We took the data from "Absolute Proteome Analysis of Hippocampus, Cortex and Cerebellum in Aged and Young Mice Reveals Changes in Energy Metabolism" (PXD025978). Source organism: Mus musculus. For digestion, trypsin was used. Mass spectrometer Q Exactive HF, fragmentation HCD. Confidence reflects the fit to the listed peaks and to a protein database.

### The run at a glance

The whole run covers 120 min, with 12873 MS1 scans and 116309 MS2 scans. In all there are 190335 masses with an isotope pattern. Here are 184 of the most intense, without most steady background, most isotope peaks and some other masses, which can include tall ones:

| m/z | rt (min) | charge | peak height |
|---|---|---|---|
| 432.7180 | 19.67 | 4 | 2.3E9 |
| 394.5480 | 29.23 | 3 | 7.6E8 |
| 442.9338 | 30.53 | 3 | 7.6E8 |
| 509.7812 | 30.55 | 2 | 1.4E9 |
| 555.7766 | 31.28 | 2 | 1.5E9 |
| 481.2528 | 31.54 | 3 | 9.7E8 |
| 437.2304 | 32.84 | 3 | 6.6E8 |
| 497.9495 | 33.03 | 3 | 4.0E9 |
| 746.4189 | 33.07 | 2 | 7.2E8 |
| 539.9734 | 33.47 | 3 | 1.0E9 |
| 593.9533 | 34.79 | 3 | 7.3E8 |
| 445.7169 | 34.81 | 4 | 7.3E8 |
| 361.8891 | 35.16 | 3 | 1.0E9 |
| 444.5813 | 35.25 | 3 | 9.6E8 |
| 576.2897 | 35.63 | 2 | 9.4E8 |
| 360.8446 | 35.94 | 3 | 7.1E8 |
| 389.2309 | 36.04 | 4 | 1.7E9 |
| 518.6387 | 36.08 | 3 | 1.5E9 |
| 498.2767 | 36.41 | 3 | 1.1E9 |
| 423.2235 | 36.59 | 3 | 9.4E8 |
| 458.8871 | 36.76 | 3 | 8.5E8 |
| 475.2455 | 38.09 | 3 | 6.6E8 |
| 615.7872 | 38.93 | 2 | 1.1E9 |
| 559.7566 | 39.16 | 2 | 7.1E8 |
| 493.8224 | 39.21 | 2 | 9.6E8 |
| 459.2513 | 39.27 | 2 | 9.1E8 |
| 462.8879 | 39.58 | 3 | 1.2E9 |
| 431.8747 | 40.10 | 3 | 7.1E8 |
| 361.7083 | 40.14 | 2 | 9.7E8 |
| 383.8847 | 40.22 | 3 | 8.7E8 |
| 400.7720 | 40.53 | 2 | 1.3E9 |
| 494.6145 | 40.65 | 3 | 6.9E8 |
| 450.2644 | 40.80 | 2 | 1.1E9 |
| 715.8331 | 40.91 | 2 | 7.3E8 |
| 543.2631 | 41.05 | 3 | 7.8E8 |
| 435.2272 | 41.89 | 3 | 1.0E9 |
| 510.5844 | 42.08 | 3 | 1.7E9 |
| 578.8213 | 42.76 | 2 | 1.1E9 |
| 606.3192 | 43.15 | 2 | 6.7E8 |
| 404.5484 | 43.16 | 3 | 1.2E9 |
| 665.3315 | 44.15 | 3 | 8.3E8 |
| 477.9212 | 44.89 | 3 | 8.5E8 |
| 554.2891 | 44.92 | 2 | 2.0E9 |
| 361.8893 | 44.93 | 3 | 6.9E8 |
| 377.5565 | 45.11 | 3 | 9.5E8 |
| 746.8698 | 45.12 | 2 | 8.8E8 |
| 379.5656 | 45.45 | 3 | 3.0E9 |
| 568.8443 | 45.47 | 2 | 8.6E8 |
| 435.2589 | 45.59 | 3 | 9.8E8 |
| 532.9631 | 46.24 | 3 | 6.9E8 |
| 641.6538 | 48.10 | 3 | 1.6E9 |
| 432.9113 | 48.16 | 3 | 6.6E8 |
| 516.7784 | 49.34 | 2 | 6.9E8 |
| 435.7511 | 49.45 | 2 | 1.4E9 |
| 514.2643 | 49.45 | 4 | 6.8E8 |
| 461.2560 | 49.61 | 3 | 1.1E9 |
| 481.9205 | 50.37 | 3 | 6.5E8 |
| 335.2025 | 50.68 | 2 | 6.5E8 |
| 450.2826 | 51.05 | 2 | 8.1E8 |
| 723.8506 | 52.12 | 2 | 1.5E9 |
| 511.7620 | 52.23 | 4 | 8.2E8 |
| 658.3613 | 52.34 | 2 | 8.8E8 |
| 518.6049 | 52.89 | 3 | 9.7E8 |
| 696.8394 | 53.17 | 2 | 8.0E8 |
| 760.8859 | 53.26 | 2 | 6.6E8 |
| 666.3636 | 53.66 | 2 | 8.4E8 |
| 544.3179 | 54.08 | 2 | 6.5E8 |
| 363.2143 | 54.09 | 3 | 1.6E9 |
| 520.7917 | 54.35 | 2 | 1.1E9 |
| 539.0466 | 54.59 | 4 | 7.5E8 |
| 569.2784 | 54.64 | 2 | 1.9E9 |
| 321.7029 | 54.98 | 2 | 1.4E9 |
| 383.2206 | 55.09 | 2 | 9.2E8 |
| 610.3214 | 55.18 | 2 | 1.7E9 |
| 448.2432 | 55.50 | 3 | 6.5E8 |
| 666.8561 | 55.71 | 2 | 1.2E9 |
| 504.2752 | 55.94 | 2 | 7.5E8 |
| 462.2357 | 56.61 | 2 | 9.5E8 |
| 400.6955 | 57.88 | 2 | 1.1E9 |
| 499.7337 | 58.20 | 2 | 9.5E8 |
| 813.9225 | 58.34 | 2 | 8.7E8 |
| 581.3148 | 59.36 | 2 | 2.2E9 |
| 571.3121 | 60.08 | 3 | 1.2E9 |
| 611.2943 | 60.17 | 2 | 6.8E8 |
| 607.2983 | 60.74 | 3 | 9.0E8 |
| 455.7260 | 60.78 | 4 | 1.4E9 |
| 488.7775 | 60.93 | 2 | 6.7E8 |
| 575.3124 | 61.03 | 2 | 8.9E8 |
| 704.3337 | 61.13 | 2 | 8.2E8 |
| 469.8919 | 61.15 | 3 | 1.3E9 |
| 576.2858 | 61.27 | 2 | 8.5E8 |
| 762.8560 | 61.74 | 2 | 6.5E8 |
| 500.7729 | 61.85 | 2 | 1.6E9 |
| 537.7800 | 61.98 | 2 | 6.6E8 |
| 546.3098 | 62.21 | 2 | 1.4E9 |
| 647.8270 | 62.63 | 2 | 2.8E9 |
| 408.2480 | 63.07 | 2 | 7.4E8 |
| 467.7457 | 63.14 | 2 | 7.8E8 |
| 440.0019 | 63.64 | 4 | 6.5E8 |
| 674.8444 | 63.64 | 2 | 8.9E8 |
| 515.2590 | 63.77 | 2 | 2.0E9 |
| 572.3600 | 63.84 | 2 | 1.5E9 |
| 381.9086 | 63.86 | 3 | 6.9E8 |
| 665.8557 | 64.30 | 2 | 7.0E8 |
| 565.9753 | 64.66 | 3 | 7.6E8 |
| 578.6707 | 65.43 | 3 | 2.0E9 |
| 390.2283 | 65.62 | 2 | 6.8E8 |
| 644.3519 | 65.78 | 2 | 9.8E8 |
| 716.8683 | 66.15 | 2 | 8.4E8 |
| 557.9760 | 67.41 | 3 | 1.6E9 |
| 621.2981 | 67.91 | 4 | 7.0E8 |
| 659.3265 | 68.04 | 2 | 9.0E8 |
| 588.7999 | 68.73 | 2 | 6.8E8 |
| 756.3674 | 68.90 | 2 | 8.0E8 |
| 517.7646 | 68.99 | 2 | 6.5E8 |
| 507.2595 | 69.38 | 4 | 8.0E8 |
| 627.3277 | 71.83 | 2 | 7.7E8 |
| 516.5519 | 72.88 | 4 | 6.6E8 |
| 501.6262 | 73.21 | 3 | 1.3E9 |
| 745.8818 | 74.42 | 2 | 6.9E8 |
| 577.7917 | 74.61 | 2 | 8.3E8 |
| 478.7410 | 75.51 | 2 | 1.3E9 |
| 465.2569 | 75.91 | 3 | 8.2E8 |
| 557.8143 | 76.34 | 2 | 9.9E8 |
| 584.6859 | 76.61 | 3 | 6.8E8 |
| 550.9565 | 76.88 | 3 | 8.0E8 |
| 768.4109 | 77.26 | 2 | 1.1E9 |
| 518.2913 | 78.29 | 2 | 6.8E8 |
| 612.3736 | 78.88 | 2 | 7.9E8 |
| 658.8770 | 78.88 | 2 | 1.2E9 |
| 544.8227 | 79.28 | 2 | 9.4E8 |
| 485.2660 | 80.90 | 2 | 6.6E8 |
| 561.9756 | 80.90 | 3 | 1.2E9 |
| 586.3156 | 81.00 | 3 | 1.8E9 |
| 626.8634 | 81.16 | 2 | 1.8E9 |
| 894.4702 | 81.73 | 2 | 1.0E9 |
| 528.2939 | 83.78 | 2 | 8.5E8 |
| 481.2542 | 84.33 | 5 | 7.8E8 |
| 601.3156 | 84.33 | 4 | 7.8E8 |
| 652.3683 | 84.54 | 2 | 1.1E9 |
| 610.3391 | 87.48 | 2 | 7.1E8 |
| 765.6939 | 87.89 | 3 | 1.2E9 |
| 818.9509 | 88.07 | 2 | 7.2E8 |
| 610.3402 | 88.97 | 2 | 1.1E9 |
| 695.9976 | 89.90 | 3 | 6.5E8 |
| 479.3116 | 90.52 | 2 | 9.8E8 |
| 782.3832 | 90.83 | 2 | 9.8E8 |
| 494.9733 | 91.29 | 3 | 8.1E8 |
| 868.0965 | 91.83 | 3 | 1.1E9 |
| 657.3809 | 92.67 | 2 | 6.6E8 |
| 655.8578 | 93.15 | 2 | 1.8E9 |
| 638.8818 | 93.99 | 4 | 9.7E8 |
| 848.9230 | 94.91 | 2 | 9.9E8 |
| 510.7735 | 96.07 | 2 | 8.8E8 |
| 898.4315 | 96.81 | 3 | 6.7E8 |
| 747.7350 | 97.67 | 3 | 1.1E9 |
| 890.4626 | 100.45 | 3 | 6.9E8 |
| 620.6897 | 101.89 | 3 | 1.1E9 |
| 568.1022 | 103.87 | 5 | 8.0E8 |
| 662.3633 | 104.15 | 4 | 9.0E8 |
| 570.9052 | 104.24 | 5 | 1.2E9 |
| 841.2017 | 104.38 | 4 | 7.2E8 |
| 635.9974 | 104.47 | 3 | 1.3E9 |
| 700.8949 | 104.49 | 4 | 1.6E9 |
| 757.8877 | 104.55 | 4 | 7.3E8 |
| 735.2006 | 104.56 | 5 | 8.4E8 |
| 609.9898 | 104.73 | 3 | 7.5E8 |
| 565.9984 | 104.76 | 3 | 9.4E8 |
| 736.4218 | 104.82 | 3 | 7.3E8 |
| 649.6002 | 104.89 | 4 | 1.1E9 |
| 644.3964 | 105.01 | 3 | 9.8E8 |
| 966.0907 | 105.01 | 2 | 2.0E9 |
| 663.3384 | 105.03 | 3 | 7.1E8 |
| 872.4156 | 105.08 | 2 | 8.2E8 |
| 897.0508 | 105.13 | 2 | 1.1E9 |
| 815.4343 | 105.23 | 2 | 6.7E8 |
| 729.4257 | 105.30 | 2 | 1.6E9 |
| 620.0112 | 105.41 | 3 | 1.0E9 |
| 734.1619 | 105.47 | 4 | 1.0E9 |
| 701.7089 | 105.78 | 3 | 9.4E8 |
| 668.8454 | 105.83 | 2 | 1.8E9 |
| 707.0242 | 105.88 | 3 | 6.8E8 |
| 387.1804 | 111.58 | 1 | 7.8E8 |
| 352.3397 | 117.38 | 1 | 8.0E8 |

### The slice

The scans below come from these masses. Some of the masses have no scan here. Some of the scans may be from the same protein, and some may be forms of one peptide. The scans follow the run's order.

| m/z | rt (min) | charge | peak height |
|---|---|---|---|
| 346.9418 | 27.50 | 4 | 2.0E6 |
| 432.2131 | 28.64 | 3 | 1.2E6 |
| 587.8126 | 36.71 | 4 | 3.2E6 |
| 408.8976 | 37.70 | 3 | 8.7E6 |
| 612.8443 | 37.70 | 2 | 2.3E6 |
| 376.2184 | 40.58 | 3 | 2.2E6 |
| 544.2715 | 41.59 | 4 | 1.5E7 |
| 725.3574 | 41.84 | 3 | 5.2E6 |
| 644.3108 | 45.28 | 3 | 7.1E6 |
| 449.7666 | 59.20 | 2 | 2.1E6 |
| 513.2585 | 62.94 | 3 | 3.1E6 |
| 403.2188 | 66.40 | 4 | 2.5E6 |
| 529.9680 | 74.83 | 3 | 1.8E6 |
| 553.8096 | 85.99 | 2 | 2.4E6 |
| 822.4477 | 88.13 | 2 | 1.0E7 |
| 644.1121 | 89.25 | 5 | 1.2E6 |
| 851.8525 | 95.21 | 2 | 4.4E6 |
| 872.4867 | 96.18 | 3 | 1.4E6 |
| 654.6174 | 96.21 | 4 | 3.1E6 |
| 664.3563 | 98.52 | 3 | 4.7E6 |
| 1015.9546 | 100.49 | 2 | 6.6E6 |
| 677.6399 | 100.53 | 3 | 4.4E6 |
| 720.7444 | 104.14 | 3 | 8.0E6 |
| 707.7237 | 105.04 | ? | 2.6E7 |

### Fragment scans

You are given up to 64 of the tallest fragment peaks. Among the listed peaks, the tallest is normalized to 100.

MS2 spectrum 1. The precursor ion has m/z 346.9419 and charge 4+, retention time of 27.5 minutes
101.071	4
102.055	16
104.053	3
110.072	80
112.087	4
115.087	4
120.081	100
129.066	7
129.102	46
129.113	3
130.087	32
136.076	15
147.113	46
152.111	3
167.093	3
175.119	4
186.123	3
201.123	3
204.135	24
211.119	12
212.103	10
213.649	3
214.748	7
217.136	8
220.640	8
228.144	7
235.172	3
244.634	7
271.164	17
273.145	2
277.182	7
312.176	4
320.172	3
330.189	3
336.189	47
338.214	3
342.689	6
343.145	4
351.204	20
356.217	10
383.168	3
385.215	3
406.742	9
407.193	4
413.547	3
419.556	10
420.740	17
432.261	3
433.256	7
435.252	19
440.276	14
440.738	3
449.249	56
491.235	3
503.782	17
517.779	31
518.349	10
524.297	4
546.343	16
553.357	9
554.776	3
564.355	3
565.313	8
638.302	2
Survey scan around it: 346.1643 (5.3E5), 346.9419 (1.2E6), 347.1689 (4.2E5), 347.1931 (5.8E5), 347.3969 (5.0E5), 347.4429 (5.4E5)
Top candidate: RIRDLGEGHFGK (99%)
From: Tyrosine-protein kinase JAK1 (Jak1, P52332)
Peak labels: 102.055: Imm-E, 110.072: Imm-H, 112.087: Imm-R-NH3, 120.081: Imm-F, 129.102: y1-H2O, 129.113: a1, 130.087: y1-NH3, 147.113: y1, 186.123: y2-H2O, 204.135: y2, 213.649: b3++, 244.634: y4++, 271.164: b4++, 273.145: y5++, 342.689: precursor-NH3++++, 351.204: y3, 356.217: b6++, 413.547: b11+++, 420.740: b7++, 440.738: b8-NH3++, 449.249: b8++, 517.779: b9++, 524.297: b4-NH3

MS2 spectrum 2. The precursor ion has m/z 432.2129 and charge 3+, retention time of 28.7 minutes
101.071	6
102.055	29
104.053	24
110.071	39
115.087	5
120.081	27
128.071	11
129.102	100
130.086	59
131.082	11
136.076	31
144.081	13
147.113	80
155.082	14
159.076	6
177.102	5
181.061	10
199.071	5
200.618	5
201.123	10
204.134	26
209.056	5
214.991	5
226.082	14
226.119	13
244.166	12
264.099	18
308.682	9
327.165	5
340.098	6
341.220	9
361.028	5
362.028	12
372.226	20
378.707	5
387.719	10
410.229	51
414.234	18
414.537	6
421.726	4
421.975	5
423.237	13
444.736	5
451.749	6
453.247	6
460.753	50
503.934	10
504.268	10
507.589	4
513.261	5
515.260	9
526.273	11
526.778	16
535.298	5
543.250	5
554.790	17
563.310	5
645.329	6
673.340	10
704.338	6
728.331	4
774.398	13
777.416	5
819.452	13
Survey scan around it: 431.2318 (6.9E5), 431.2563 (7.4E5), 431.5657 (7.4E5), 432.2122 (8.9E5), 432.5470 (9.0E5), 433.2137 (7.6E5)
Top candidate: ENMTSQRGMLK (90%)
From: Golgi SNAP receptor complex member 1 (Gosr1, O88630)
Peak labels: 101.071: Imm-Q, 102.055: a1, 104.053: Imm-M, 129.102: y1-H2O, 130.086: y1-NH3, 147.113: y1, 226.082: b2-H2O, 410.229: y7++, 451.749: y8-H2O++, 460.753: y8++, 526.273: y9++, 819.452: y7

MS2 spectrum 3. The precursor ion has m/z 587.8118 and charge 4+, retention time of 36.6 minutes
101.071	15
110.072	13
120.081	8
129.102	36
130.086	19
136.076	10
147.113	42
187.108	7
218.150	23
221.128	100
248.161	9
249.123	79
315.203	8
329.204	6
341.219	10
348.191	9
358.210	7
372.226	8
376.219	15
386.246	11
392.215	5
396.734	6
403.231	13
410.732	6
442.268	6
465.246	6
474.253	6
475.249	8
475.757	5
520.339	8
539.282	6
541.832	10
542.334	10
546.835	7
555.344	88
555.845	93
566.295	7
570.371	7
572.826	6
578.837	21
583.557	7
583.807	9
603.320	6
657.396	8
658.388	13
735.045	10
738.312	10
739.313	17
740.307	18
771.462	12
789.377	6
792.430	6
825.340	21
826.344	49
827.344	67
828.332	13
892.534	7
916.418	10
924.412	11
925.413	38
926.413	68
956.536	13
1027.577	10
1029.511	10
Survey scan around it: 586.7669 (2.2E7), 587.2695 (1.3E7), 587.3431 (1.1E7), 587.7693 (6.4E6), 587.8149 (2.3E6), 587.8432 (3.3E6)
Top candidate: LLRHHYEQQQEDLARNLGK (90%)
From: Chromodomain-helicase-DNA-binding protein 4 (Chd4, Q6PDQ2) (or a close relative)
Peak labels: 101.071: Imm-Q, 110.072: Imm-H, 129.102: y1-H2O, 130.086: y1-NH3, 136.076: Imm-Y, 147.113: y1, 187.108: y2-NH3, 329.204: b5++, 386.246: y7++, 410.732: b6++, 475.249: b7++, 520.339: b4, 539.282: b8++, 583.557: precursor-NH3++++, 583.807: precursor-NH3++++ isotope, 603.320: b9++, 657.396: b5, 789.377: b12++
Looks chimeric with: TFVSGACDASSK/2 at m/z 586.77, with 249.123: b2, 348.191: b3, 392.215: y4, 738.312: y8, 825.340: y9, 924.412: y10

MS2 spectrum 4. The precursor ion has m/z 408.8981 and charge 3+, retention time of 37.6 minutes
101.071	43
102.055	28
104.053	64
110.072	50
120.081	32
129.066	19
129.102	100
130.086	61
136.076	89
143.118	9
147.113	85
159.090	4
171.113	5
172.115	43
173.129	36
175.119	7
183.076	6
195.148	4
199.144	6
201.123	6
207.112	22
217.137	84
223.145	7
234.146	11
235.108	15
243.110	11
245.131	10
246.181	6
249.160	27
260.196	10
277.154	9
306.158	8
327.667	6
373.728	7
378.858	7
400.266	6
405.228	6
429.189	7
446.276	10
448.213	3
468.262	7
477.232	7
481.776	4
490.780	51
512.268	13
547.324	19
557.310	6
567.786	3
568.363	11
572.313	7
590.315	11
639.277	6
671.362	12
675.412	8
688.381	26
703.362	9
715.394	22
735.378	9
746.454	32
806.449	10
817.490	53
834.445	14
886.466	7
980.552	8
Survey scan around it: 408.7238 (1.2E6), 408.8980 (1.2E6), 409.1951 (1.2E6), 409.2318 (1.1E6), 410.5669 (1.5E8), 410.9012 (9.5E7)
Top candidate: MLYAATRATVK (99%)
From: Twinfilin-2 (Twf2, Q9Z0P5)
Peak labels: 104.053: Imm-M, 129.102: y1-H2O, 130.086: y1-NH3, 136.076: Imm-Y, 147.113: y1, 201.123: y4-NH3++, 207.112: internal YA-CO, 217.137: a2, 235.108: internal YA, 245.131: b2, 246.181: y2, 249.160: internal LY-CO, 277.154: internal LY, 373.728: y7++, 481.776: y9-H2O++, 490.780: y9++, 547.324: y10++, 675.412: y6, 746.454: y7, 817.490: y8, 980.552: y9

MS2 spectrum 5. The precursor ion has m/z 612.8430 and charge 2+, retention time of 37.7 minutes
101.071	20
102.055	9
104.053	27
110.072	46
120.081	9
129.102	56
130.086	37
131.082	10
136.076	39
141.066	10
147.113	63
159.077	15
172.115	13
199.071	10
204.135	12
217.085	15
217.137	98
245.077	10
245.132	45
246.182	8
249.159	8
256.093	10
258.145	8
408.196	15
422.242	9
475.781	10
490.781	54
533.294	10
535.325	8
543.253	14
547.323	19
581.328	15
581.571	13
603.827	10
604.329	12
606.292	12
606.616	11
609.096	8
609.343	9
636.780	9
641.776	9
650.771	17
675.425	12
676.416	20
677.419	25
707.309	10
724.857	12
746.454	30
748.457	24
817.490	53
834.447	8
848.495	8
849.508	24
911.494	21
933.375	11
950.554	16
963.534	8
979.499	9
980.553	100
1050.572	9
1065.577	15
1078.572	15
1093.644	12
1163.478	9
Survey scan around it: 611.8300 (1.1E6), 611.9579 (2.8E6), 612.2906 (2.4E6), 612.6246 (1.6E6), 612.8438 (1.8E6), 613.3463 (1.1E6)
The same neutral mass as scan 4, in a different charge state and at about the same time. The peaks in common include scan 4's b2, y1, y2, y7, y8, y9, y9++ and y10++.
Top candidate: MLYAATRATVK (99%)
From: Twinfilin-2 (Twf2, Q9Z0P5)
Peak labels: 104.053: Imm-M, 129.102: y1-H2O, 130.086: y1-NH3, 136.076: Imm-Y, 147.113: y1, 217.137: a2, 245.132: b2, 246.182: y2, 408.196: b3, 490.781: y9++, 547.323: y10++, 604.329: precursor-NH3++, 746.454: y7, 817.490: y8, 963.534: y9-NH3, 979.499: b9, 980.553: y9, 1050.572: a10, 1078.572: b10, 1093.644: y10
Looks chimeric with: EREQMGSDQTHLFQK/3 at m/z 611.96, with 422.242: y3, 535.325: y4, 543.253: b4, 933.375: b8

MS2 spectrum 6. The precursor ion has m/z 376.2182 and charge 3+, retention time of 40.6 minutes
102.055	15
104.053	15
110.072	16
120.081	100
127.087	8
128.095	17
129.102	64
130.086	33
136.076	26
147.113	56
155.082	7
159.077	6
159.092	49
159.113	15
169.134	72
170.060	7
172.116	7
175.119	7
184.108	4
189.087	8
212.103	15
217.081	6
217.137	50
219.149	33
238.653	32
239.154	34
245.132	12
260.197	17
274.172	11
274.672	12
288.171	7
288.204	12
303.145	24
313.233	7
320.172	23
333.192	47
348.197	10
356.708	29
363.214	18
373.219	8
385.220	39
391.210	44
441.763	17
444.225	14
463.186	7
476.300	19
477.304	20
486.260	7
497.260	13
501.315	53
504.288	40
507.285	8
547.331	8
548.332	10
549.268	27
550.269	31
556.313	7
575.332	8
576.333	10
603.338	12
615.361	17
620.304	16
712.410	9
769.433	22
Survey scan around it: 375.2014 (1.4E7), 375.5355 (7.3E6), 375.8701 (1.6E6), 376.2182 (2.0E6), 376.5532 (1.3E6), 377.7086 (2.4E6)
Top candidate: LMLGPNPTRK (99%)
From: RIKEN cDNA 2410002F23 gene (2410002F23Rik, Q3TE80)
Peak labels: 104.053: Imm-M, 129.102: y1-H2O, 130.086: y1-NH3, 147.113: y1, 217.137: a2, 245.132: b2, 348.197: y6-NH3++, 356.708: y6++, 385.220: y7++, 441.763: y8++, 501.315: y4, 507.285: y9++, 615.361: y5, 712.410: y6, 769.433: y7

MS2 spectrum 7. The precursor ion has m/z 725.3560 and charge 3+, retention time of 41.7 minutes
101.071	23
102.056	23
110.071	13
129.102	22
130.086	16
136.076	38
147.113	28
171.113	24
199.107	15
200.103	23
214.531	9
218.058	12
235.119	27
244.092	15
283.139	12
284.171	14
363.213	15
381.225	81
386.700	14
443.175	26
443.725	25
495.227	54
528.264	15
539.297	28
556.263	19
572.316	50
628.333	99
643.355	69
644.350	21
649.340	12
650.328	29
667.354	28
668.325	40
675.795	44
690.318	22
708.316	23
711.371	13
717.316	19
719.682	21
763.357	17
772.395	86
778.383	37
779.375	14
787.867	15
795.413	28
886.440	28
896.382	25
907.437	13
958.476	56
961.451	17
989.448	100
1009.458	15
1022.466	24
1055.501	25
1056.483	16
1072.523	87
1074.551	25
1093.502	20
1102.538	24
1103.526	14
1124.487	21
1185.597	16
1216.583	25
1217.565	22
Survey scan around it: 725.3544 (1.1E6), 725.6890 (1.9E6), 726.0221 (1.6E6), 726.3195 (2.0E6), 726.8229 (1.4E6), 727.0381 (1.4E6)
Top candidate: SRAASVAENCINYQQGTPHK (99%)
From: Latexin (Lxn, P70202)
Peak labels: 101.071: Imm-Q, 102.056: Imm-E, 110.071: Imm-H, 129.102: y1-H2O, 130.086: y1-NH3, 136.076: Imm-Y, 147.113: y1, 171.113: internal VA, 199.107: internal TP, 218.058: internal NC, 235.119: internal PH, 244.092: internal EN, 284.171: y2, 363.213: y3-H2O, 381.225: y3, 386.700: b8++, 443.725: b9++, 495.227: b10++, 539.297: y5, 572.316: b6, 643.355: b7, 649.340: y6-H2O, 650.328: y6-NH3, 667.354: y6, 690.318: b13++, 719.682: precursor-NH3+++, 772.395: b8, 778.383: y7-NH3, 795.413: y7, 886.440: b9, 958.476: y8, 961.451: a10, 989.448: b10, 1055.501: y9-NH3, 1072.523: y9, 1102.538: b11, 1185.597: y10, 1216.583: b12

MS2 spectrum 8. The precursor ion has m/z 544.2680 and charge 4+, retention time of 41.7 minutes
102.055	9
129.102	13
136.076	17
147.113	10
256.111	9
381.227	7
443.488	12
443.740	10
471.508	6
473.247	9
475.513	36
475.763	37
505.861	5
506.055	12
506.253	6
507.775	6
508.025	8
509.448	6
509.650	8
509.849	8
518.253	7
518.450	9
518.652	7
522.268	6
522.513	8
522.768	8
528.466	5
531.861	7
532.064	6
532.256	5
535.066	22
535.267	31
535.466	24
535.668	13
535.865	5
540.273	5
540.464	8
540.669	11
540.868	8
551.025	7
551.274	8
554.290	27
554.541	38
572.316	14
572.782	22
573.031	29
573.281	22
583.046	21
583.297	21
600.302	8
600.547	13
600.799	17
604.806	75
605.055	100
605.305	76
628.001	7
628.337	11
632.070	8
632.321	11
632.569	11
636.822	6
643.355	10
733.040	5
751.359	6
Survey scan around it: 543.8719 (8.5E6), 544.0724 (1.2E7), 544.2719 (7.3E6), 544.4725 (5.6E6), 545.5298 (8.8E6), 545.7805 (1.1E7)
Top candidate: SRAASVAENCINYQQGTPHK (45%); alternatively something unlisted (55%)
From: Latexin (Lxn, P70202), if the peptide is right
Peak labels: 102.055: Imm-E, 129.102: y1-H2O, 136.076: Imm-Y, 147.113: y1, 381.227: y3, 473.247: b5, 522.268: y5-NH3, 572.316: b6, 643.355: b7

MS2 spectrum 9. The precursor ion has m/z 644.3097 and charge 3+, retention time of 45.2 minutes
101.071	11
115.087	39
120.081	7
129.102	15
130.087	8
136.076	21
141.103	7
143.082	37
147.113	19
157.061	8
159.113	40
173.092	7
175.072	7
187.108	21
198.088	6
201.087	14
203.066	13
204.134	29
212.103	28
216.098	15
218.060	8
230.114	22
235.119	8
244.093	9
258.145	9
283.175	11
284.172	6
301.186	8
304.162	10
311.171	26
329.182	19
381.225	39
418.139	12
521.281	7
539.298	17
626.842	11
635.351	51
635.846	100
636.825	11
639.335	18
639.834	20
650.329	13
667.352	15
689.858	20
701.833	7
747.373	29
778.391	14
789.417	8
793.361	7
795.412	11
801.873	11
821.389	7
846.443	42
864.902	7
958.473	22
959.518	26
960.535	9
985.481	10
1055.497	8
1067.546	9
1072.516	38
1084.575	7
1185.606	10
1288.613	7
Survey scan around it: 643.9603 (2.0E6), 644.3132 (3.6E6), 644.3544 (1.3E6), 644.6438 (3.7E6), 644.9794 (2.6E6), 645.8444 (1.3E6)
Compared with scan 7, the neutral mass is about 243.14 Da lighter. The peaks in common include that scan's y2, y3, y5, y6, y7, y8, y9 and y10. Moved by the same mass: that scan's b6 to 329.182 (b4 here).
Top candidate: AASVAENCINYQQGTPHK (99%)
From: Latexin (Lxn, P70202)
Peak labels: 101.071: Imm-Q, 115.087: a2, 129.102: y1-H2O, 130.087: y1-NH3, 136.076: Imm-Y, 143.082: b2, 147.113: y1, 159.113: internal SV-CO, 173.092: internal AE-CO, 187.108: internal SV, 201.087: internal AE, 212.103: b3-H2O, 216.098: internal EN-CO, 218.060: internal NC, 230.114: b3, 235.119: internal PH, 244.093: internal EN, 258.145: internal ASV, 284.172: y2, 301.186: a4, 311.171: b4-H2O, 329.182: b4, 381.225: y3, 418.139: internal AENC, 521.281: y5-H2O, 539.298: y5, 650.329: y6-NH3, 667.352: y6, 701.833: y12++, 778.391: y7-NH3, 793.361: y14-NH3++, 795.412: y7, 801.873: y14++, 958.473: y8, 1055.497: y9-NH3, 1072.516: y9, 1185.606: y10, 1288.613: y11

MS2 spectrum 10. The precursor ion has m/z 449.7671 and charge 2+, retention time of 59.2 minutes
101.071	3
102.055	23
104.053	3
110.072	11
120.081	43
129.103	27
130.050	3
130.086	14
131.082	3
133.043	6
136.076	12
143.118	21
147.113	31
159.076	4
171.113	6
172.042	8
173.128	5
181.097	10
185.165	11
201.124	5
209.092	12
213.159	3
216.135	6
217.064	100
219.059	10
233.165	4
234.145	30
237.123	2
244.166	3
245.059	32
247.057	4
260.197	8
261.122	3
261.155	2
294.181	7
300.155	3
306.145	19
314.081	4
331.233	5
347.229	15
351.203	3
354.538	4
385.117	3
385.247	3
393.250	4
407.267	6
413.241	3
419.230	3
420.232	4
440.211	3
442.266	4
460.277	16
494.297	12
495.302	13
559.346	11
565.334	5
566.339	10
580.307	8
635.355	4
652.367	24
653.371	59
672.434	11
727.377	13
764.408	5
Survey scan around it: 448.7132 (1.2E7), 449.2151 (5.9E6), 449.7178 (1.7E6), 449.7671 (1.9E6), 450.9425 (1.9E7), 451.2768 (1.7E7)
Top candidate: EPLVEALK (99%)
From: Testis-expressed protein 2 (Tex2, Q6ZPJ0)
Peak labels: 102.055: a1, 129.103: y1-H2O, 130.086: y1-NH3, 147.113: y1, 209.092: b2-H2O, 260.197: y2, 331.233: y3, 385.247: y7++, 442.266: y4-H2O, 460.277: y4, 559.346: y5, 672.434: y6

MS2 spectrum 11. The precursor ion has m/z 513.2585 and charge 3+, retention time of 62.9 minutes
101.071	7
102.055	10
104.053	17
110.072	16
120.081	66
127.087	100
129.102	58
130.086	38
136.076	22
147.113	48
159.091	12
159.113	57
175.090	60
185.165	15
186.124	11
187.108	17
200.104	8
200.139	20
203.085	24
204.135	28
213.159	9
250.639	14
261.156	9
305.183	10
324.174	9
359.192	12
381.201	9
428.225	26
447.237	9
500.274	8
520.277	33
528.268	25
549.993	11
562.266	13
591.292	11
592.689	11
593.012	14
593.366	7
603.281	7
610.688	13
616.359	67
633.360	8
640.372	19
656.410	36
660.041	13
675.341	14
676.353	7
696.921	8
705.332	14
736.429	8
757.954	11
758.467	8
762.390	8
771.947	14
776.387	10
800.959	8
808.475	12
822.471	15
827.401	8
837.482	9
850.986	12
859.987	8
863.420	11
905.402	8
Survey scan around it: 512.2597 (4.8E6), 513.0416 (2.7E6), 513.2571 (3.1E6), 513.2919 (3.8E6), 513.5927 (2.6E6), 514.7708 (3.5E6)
Top candidate: RHSFFSTIDWNK (99%)
From: Ribosomal protein S6 kinase alpha-3 (Rps6ka3, P18654)
Peak labels: 110.072: Imm-H, 120.081: Imm-F, 129.102: y1-H2O, 130.086: y1-NH3, 147.113: y1, 159.091: Imm-W, 261.156: y2, 381.201: b3, 447.237: y3, 500.274: a4, 528.268: b4, 562.266: y4, 675.341: b5, 776.387: y6, 863.420: b7

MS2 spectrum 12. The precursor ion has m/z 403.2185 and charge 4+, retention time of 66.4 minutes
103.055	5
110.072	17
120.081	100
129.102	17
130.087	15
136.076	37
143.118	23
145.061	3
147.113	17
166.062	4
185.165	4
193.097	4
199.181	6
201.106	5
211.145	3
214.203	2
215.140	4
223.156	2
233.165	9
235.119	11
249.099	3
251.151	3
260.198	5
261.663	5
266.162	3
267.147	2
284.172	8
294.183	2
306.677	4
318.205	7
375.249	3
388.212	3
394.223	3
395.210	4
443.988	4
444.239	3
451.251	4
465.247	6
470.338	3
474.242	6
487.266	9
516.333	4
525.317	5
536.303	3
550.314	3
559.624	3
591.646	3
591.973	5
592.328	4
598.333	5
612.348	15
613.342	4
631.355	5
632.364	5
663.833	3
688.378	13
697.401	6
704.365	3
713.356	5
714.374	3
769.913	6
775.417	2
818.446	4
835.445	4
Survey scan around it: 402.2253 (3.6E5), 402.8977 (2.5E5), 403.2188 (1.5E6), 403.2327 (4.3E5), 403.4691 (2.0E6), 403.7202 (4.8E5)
Top candidate: FFRVLN[Deamidated]GYSLQHK (95%)
From: Chromodomain-helicase-DNA-binding protein 4 (Chd4, Q6PDQ2)
Peak labels: 110.072: Imm-H, 120.081: Imm-F, 129.102: y1-H2O, 130.087: y1-NH3, 136.076: Imm-Y, 147.113: y1, 266.162: y2-H2O, 267.147: a2, 284.172: y2, 306.677: y5++, 388.212: y6++, 394.223: y3-H2O, 395.210: y3-NH3, 451.251: b3, 474.242: y8++, 516.333: internal FRVL, 525.317: y4, 550.314: b4, 612.348: y5, 775.417: y6, 835.445: b7

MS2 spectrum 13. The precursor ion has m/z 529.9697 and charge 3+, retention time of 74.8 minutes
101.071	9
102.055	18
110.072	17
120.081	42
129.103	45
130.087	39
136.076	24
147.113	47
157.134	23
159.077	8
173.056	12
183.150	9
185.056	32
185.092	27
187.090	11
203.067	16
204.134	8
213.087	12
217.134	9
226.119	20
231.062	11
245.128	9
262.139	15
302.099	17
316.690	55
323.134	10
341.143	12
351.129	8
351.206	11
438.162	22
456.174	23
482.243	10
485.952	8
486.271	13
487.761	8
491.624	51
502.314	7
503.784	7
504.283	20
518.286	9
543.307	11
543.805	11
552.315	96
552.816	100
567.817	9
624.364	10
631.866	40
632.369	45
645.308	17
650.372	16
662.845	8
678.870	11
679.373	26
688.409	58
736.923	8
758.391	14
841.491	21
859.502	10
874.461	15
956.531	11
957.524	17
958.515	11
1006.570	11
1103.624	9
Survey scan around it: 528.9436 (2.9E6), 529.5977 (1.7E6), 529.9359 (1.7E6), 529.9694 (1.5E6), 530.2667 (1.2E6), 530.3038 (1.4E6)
Top candidate: DPLLRVFDSRIEK (99%)
From: DENN domain-containing protein 5B (Dennd5b, A2RSQ0)
Peak labels: 102.055: Imm-E, 120.081: Imm-F, 129.103: y1-H2O, 130.087: y1-NH3, 147.113: y1, 185.092: a2, 213.087: b2, 316.690: y5++, 486.271: internal SRIE, 491.624: y12+++, 631.866: y10++, 632.369: y5, 688.409: y11++, 736.923: y12++, 841.491: b7, 956.531: b8

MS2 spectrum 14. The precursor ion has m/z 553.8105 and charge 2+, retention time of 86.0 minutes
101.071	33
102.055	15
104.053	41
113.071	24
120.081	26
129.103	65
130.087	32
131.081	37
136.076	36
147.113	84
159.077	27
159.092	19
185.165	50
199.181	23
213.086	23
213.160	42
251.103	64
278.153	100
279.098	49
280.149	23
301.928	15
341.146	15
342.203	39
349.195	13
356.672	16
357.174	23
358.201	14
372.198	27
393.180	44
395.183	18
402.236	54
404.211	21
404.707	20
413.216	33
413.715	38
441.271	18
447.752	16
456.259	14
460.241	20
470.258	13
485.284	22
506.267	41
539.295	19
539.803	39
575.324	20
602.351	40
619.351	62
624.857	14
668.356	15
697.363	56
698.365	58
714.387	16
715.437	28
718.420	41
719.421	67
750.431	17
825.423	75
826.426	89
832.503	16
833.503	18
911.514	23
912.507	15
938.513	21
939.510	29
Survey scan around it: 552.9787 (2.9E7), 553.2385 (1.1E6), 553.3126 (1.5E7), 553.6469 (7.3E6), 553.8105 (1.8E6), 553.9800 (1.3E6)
Top candidate: DYLLSLPTGK (99%)
From: Vam6/Vps39-like protein (Vps39, Q8R5L3)
Peak labels: 129.103: y1-H2O, 130.087: y1-NH3, 136.076: Imm-Y, 147.113: y1, 251.103: a2, 279.098: b2, 402.236: y4, 602.351: y6, 715.437: y7

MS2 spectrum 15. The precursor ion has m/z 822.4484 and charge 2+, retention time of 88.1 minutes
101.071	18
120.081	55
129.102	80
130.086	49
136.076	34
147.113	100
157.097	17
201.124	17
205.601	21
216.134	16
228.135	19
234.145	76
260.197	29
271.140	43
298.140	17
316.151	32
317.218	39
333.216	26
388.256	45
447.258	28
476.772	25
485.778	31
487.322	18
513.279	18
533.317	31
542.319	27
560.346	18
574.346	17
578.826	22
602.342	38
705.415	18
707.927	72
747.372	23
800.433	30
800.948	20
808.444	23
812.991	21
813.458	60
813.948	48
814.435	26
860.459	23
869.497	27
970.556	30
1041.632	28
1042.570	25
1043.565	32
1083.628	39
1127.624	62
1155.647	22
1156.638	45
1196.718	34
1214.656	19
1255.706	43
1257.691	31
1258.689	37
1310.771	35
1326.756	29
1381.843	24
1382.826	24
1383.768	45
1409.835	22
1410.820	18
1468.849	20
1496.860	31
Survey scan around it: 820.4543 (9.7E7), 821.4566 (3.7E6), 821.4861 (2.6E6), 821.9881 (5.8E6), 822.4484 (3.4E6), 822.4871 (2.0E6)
Top candidate: LSDLSPAVIAQTNWK picked at isotope +1 (99%)
From: DENN domain-containing protein 5B (Dennd5b, A2RSQ0)
Peak labels: 101.071: Imm-Q, 129.102: y1-H2O, 130.086: y1-NH3, 147.113: y1, 201.124: b2, 298.140: b3-H2O, 316.151: b3, 747.372: y6, 860.459: y7, 1127.624: y10, 1214.656: y11

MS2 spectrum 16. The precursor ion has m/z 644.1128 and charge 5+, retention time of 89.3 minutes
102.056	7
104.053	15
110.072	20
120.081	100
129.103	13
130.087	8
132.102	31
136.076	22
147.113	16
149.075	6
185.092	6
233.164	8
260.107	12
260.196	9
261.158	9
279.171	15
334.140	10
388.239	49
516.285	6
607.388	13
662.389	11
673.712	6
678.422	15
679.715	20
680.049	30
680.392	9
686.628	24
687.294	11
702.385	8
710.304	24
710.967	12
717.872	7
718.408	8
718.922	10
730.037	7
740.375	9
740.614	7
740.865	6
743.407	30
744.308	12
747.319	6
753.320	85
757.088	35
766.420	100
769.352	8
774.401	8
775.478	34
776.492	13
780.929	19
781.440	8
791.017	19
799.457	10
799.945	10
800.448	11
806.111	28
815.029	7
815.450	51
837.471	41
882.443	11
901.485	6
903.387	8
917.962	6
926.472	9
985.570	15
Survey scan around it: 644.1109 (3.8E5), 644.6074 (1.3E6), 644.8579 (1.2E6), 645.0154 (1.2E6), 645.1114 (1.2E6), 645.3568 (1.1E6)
Top candidate: [Gln->pyro-Glu]-QFRDEELEHHDTGLDHDAELAPAYALLK (90%)
From: NADPH-dependent 3-demethoxyubiquinone 3-hydroxylase, mitochondrial (Coq7, P97478)
Peak labels: 102.056: Imm-E, 110.072: Imm-H, 120.081: Imm-F, 129.103: y1-H2O, 130.087: y1-NH3, 136.076: Imm-Y, 147.113: y1, 260.196: y2, 388.239: y7++, 516.285: internal PAYAL, 607.388: y5, 678.422: y6, 686.628: b17+++, 710.304: b11++, 753.320: b19+++, 775.478: y7, 791.017: b20+++, 903.387: b15++

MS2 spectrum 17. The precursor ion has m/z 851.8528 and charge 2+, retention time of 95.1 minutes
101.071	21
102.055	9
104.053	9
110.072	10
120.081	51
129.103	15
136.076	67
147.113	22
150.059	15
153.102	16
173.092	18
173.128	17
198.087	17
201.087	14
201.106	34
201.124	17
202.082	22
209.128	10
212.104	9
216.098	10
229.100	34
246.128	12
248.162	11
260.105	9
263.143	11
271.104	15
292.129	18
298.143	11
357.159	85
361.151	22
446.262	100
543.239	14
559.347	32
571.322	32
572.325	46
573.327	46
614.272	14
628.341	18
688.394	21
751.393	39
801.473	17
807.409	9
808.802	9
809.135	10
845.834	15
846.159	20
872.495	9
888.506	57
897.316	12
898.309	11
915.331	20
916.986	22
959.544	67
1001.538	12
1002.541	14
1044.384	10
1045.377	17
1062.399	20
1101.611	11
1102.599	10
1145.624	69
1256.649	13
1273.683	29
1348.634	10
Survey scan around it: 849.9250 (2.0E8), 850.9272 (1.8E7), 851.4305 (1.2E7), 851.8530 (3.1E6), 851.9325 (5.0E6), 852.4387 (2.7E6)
Top candidate: NPDEEDNTFYQSLM (85%); alternatively something unlisted (15%)
From: Latexin (Lxn, P70202)
Peak labels: 101.071: Imm-Q, 102.055: Imm-E, 104.053: Imm-M, 120.081: Imm-F, 136.076: Imm-Y, 150.059: y1, 212.104: b2, 263.143: y2, 897.316: b8-H2O, 898.309: b8-NH3, 915.331: b8, 1044.384: b9-H2O, 1045.377: b9-NH3, 1062.399: b9

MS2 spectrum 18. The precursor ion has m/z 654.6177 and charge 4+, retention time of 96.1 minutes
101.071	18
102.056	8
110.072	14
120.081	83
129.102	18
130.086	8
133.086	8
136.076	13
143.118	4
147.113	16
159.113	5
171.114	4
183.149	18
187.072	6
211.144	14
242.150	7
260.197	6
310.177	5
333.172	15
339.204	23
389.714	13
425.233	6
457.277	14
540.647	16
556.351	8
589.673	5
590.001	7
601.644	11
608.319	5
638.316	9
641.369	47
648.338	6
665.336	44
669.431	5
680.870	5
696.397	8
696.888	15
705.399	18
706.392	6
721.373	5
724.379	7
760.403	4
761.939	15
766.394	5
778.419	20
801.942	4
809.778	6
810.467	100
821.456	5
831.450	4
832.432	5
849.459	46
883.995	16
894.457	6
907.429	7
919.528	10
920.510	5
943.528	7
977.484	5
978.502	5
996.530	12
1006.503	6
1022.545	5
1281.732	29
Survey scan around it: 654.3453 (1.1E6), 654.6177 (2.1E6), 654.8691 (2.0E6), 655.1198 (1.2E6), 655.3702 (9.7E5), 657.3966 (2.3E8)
Top candidate: HQTLQGLAFPLQPEAQRALQQLK (90%)
From: Twinfilin-2 (Twf2, Q9Z0P5)
Peak labels: 101.071: Imm-Q, 102.056: Imm-E, 110.072: Imm-H, 120.081: Imm-F, 129.102: y1-H2O, 130.086: y1-NH3, 143.118: internal GL-CO, 147.113: y1, 171.114: internal GL, 183.149: internal PL-CO, 211.144: internal PL, 242.150: internal LQ, 260.197: y2, 333.172: b6++, 339.204: internal PLQ, 389.714: b7++, 425.233: b8++, 540.647: y14+++, 589.673: y15+++, 608.319: b5, 641.369: y11++, 665.336: b6, 696.397: y12-H2O++, 696.888: y12-NH3++, 705.399: y12++, 761.939: y13++, 778.419: b7, 810.467: y14++, 831.450: b8-H2O, 832.432: b8-NH3, 849.459: b8, 883.995: y15++, 919.528: y16++, 996.530: b9, 1281.732: y11

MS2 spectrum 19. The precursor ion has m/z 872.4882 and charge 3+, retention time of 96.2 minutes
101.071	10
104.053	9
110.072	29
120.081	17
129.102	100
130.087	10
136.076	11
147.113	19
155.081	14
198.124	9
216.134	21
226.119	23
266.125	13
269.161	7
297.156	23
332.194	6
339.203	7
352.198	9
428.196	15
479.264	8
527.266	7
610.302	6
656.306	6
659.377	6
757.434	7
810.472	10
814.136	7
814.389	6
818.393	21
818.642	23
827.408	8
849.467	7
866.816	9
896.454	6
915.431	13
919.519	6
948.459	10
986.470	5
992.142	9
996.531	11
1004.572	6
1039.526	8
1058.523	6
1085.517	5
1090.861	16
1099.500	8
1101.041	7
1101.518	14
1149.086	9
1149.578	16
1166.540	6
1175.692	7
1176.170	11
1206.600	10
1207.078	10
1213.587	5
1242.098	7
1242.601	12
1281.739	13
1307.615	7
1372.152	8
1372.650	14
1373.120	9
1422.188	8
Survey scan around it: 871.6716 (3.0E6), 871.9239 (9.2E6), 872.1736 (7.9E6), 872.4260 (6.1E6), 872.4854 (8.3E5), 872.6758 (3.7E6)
Same neutral mass as scan 18, at another charge and at about the same time. Shared peaks include that scan's b8, b9, y1, y11, y14++ and y16++.
Top candidate: HQTLQGLAFPLQPEAQRALQQLK (90%)
From: Twinfilin-2 (Twf2, Q9Z0P5)
Peak labels: 101.071: Imm-Q, 110.072: Imm-H, 120.081: Imm-F, 129.102: y1-H2O, 130.087: y1-NH3, 147.113: y1, 266.125: b2, 810.472: y14++, 849.467: b8, 866.816: precursor-NH3+++, 919.519: y16++, 996.531: b9, 1004.572: y18++, 1281.739: y11
Looks chimeric with: SKPGAAMVEMADGYAVDRAITHLNNNFMFGQK/4 at m/z 871.67, with 216.134: b2, 332.194: y3, 479.264: y4, 610.302: y5, 1099.500: y9

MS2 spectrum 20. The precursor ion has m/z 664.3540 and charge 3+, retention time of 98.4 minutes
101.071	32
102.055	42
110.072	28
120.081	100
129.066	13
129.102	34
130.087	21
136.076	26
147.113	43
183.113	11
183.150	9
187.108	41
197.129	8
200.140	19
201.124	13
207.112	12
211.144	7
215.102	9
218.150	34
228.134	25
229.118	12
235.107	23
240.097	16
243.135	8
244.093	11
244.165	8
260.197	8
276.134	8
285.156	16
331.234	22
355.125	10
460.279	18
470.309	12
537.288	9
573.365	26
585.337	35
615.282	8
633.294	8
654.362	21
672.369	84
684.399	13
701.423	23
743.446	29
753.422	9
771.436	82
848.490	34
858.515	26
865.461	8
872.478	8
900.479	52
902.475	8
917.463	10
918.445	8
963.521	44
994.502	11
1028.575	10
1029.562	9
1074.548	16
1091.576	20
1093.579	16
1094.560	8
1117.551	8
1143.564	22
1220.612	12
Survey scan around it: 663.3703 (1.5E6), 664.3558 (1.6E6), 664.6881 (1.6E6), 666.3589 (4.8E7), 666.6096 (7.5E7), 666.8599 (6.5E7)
Top candidate: SRLLDSVEQDFQLEIAK (99%)
From: Twinfilin-2 (Twf2, Q9Z0P5)
Peak labels: 101.071: Imm-Q, 102.055: Imm-E, 120.081: Imm-F, 129.102: y1-H2O, 130.087: y1-NH3, 147.113: y1, 187.108: internal SV, 200.140: y2-H2O, 201.124: y2-NH3, 218.150: y2, 229.118: internal LD, 243.135: internal LE, 244.093: internal QD, 276.134: internal FQ, 331.234: y3, 460.279: y4, 470.309: b4, 537.288: y9-H2O++, 573.365: y5, 585.337: b5, 654.362: b6-H2O, 672.369: b6, 684.399: y6-NH3, 701.423: y6, 743.446: a7, 753.422: b7-H2O, 771.436: b7, 848.490: y7, 865.461: y15-H2O++, 900.479: b8, 963.521: y8, 1074.548: y9-NH3, 1091.576: y9, 1143.564: b10, 1220.612: y10

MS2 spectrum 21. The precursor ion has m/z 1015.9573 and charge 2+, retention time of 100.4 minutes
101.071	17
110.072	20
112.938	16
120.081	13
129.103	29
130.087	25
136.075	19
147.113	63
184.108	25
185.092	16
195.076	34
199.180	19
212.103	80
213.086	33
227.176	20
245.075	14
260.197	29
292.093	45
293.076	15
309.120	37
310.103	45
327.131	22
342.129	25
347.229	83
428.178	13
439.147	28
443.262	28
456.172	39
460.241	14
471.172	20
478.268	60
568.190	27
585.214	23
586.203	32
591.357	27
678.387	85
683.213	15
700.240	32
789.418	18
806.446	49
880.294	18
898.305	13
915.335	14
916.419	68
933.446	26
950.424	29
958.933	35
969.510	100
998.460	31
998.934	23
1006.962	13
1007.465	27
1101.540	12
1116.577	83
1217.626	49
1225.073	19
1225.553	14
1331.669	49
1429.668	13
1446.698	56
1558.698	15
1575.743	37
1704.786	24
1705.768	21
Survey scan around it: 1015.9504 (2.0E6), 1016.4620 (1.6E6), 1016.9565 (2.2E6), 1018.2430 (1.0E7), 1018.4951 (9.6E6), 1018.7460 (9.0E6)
Against scan 17, this peptide measures about 328.21 Da heavier. Shared peaks include that scan's b2 and b8. Moved by the same mass: that scan's y1 to 478.268 (y4 here), y2 to 591.357 (y5 here).
Top candidate: NPDEEDNTFYQSLMSLK (99%)
From: Latexin (Lxn, P70202)
Peak labels: 101.071: Imm-Q, 120.081: Imm-F, 129.103: y1-H2O, 130.087: y1-NH3, 136.075: Imm-Y, 147.113: y1, 184.108: a2, 185.092: internal PD-CO, 195.076: b2-NH3, 212.103: b2, 213.086: internal PD, 245.075: internal DE, 260.197: y2, 309.120: b3-H2O, 310.103: b3-NH3, 327.131: b3, 342.129: internal PDE, 347.229: y3, 428.178: a4, 439.147: b4-NH3, 456.172: b4, 471.172: internal PDEE, 478.268: y4, 568.190: b5-NH3, 585.214: b5, 586.203: internal PDEED, 591.357: y5, 678.387: y6, 683.213: b6-NH3, 700.240: b6, 789.418: y7-NH3, 806.446: y7, 898.305: b8-NH3, 915.335: b8, 950.424: y16-NH3++, 958.933: y16++, 969.510: y8, 1116.577: y9, 1217.626: y10, 1331.669: y11, 1429.668: y12-NH3, 1446.698: y12, 1558.698: y13-NH3, 1575.743: y13, 1704.786: y14

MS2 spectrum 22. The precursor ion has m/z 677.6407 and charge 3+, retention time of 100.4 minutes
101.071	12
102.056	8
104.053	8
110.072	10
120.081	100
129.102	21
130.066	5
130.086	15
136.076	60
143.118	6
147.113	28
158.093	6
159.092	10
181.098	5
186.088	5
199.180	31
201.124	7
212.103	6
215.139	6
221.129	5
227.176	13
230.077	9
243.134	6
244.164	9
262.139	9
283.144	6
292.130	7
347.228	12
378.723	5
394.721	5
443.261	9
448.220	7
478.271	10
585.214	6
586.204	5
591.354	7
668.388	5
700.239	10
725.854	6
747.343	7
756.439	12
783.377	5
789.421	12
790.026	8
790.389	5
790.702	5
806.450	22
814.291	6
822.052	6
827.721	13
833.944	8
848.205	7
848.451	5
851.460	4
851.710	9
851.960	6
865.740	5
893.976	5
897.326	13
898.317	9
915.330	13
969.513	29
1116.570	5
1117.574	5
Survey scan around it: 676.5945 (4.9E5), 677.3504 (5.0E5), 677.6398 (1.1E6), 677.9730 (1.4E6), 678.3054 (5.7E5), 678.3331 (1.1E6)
The same neutral mass as scan 21, at another charge and at about the same time. The peaks in common include scan 21's b8, y1, y3, y4, y5, y7, y8 and y9.
Top candidate: NPDEEDNTFYQSLMSLK (99%)
From: Latexin (Lxn, P70202)
Peak labels: 101.071: Imm-Q, 102.056: Imm-E, 104.053: Imm-M, 120.081: Imm-F, 129.102: y1-H2O, 130.086: y1-NH3, 136.076: Imm-Y, 147.113: y1, 201.124: internal SL, 212.103: b2, 230.077: internal DN, 292.130: internal YQ, 347.228: y3, 394.721: y7-H2O++, 478.271: y4, 585.214: b5, 586.204: internal PDEED, 591.354: y5, 700.239: b6, 789.421: y7-NH3, 806.450: y7, 814.291: b7, 897.326: b8-H2O, 898.317: b8-NH3, 915.330: b8, 969.513: y8, 1116.570: y9, 1117.574: y9 isotope

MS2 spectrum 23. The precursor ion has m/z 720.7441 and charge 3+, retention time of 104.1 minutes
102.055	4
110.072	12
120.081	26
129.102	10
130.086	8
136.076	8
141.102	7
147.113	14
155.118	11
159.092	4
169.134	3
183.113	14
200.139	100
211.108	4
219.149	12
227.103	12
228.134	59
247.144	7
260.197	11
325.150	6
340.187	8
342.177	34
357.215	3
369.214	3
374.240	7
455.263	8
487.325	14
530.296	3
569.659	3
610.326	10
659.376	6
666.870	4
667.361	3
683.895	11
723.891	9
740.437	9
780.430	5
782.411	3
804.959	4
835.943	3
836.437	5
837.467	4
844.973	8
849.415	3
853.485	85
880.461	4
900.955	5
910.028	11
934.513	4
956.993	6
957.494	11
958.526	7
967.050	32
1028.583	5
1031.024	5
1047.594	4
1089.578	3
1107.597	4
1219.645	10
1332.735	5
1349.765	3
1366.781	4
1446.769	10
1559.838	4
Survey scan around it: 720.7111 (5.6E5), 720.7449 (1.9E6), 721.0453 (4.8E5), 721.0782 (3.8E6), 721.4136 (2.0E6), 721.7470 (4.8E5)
Top candidate: NINLPEIPRNINIGDLNIK (99%)
From: AP-3 complex subunit sigma-2 (Ap3s2, Q8BSZ2)
Peak labels: 102.055: Imm-E, 129.102: y1-H2O, 130.086: y1-NH3, 147.113: y1, 200.139: a2, 211.108: b2-NH3, 227.103: internal PE, 228.134: b2, 260.197: y2, 325.150: b3-NH3, 340.187: internal LPE, 342.177: b3, 357.215: y3-NH3, 374.240: y3, 455.263: b4, 487.325: y4, 659.376: y6, 683.895: y12++, 740.437: y13++, 804.959: y14++, 844.973: y15-NH3++, 853.485: y15++, 910.028: y16++, 958.526: y17-NH3++, 967.050: y17++, 1047.594: b9, 1349.765: y12-NH3, 1366.781: y12

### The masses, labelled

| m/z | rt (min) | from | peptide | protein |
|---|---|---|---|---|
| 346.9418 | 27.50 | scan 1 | RIRDLGEGHFGK | Jak1 |
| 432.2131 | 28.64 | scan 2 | ENMTSQRGMLK | Gosr1 |
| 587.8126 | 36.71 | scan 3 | LLRHHYEQQQEDLARNLGK | Chd4 (or a close relative) |
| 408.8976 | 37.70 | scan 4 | MLYAATRATVK | Twf2 |
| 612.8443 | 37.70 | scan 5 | MLYAATRATVK | Twf2 |
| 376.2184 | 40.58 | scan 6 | LMLGPNPTRK | RIKEN cDNA 2410002F23 gene (Q3TE80) |
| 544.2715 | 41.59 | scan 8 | SRAASVAENCINYQQGTPHK (only a guess) | Lxn, if the peptide is right |
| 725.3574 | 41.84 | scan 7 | SRAASVAENCINYQQGTPHK | Lxn |
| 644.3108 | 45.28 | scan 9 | AASVAENCINYQQGTPHK | Lxn |
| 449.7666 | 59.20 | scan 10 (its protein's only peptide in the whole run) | EPLVEALK | Tex2 (rests on one peptide) |
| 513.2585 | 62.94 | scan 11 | RHSFFSTIDWNK | Rps6ka3 |
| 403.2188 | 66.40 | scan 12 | FFRVLN[Deamidated]GYSLQHK | Chd4 |
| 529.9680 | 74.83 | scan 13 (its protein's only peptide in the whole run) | DPLLRVFDSRIEK | Dennd5b (rests on one peptide) |
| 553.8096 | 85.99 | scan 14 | DYLLSLPTGK | Vps39 |
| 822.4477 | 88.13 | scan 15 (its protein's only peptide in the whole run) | LSDLSPAVIAQTNWK picked at isotope +1 | Dennd5b (rests on one peptide) |
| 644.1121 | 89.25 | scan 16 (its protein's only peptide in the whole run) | [Gln->pyro-Glu]-QFRDEELEHHDTGLDHDAELAPAYALLK | Coq7 (rests on one peptide) |
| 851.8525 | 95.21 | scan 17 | NPDEEDNTFYQSLM | Lxn |
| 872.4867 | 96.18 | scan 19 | HQTLQGLAFPLQPEAQRALQQLK | Twf2 |
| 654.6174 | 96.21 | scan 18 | HQTLQGLAFPLQPEAQRALQQLK | Twf2 |
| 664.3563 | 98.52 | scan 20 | SRLLDSVEQDFQLEIAK | Twf2 |
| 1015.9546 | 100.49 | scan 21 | NPDEEDNTFYQSLMSLK | Lxn |
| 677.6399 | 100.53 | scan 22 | NPDEEDNTFYQSLMSLK | Lxn |
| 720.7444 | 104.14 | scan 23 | NINLPEIPRNINIGDLNIK | Ap3s2 |
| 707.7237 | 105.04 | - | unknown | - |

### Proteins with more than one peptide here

- Scans 3 and 12: 2 peptides of Chromodomain-helicase-DNA-binding protein 4 (Chd4, Q6PDQ2). These scans cover residues 878-890 and 1310-1328 of its 1915 residues. 1 of the peptides could also come from a close relative.
- Scans 4, 5, 18, 19 and 20: 3 peptides of Twinfilin-2 (Twf2, Q9Z0P5). These scans cover residues 99-109, 172-194 and 277-293 of its 349 residues.
- Scans 7, 9, 17, 21 and 22: 4 peptides of Latexin (Lxn, P70202). These scans cover residues 11-30 and 98-114 of its 222 residues. Scan 8 may belong here too.
- Scans 13 and 15: 2 peptides of DENN domain-containing protein 5B (Dennd5b, A2RSQ0). These scans cover residues 583-595 and 720-734 of its 1274 residues.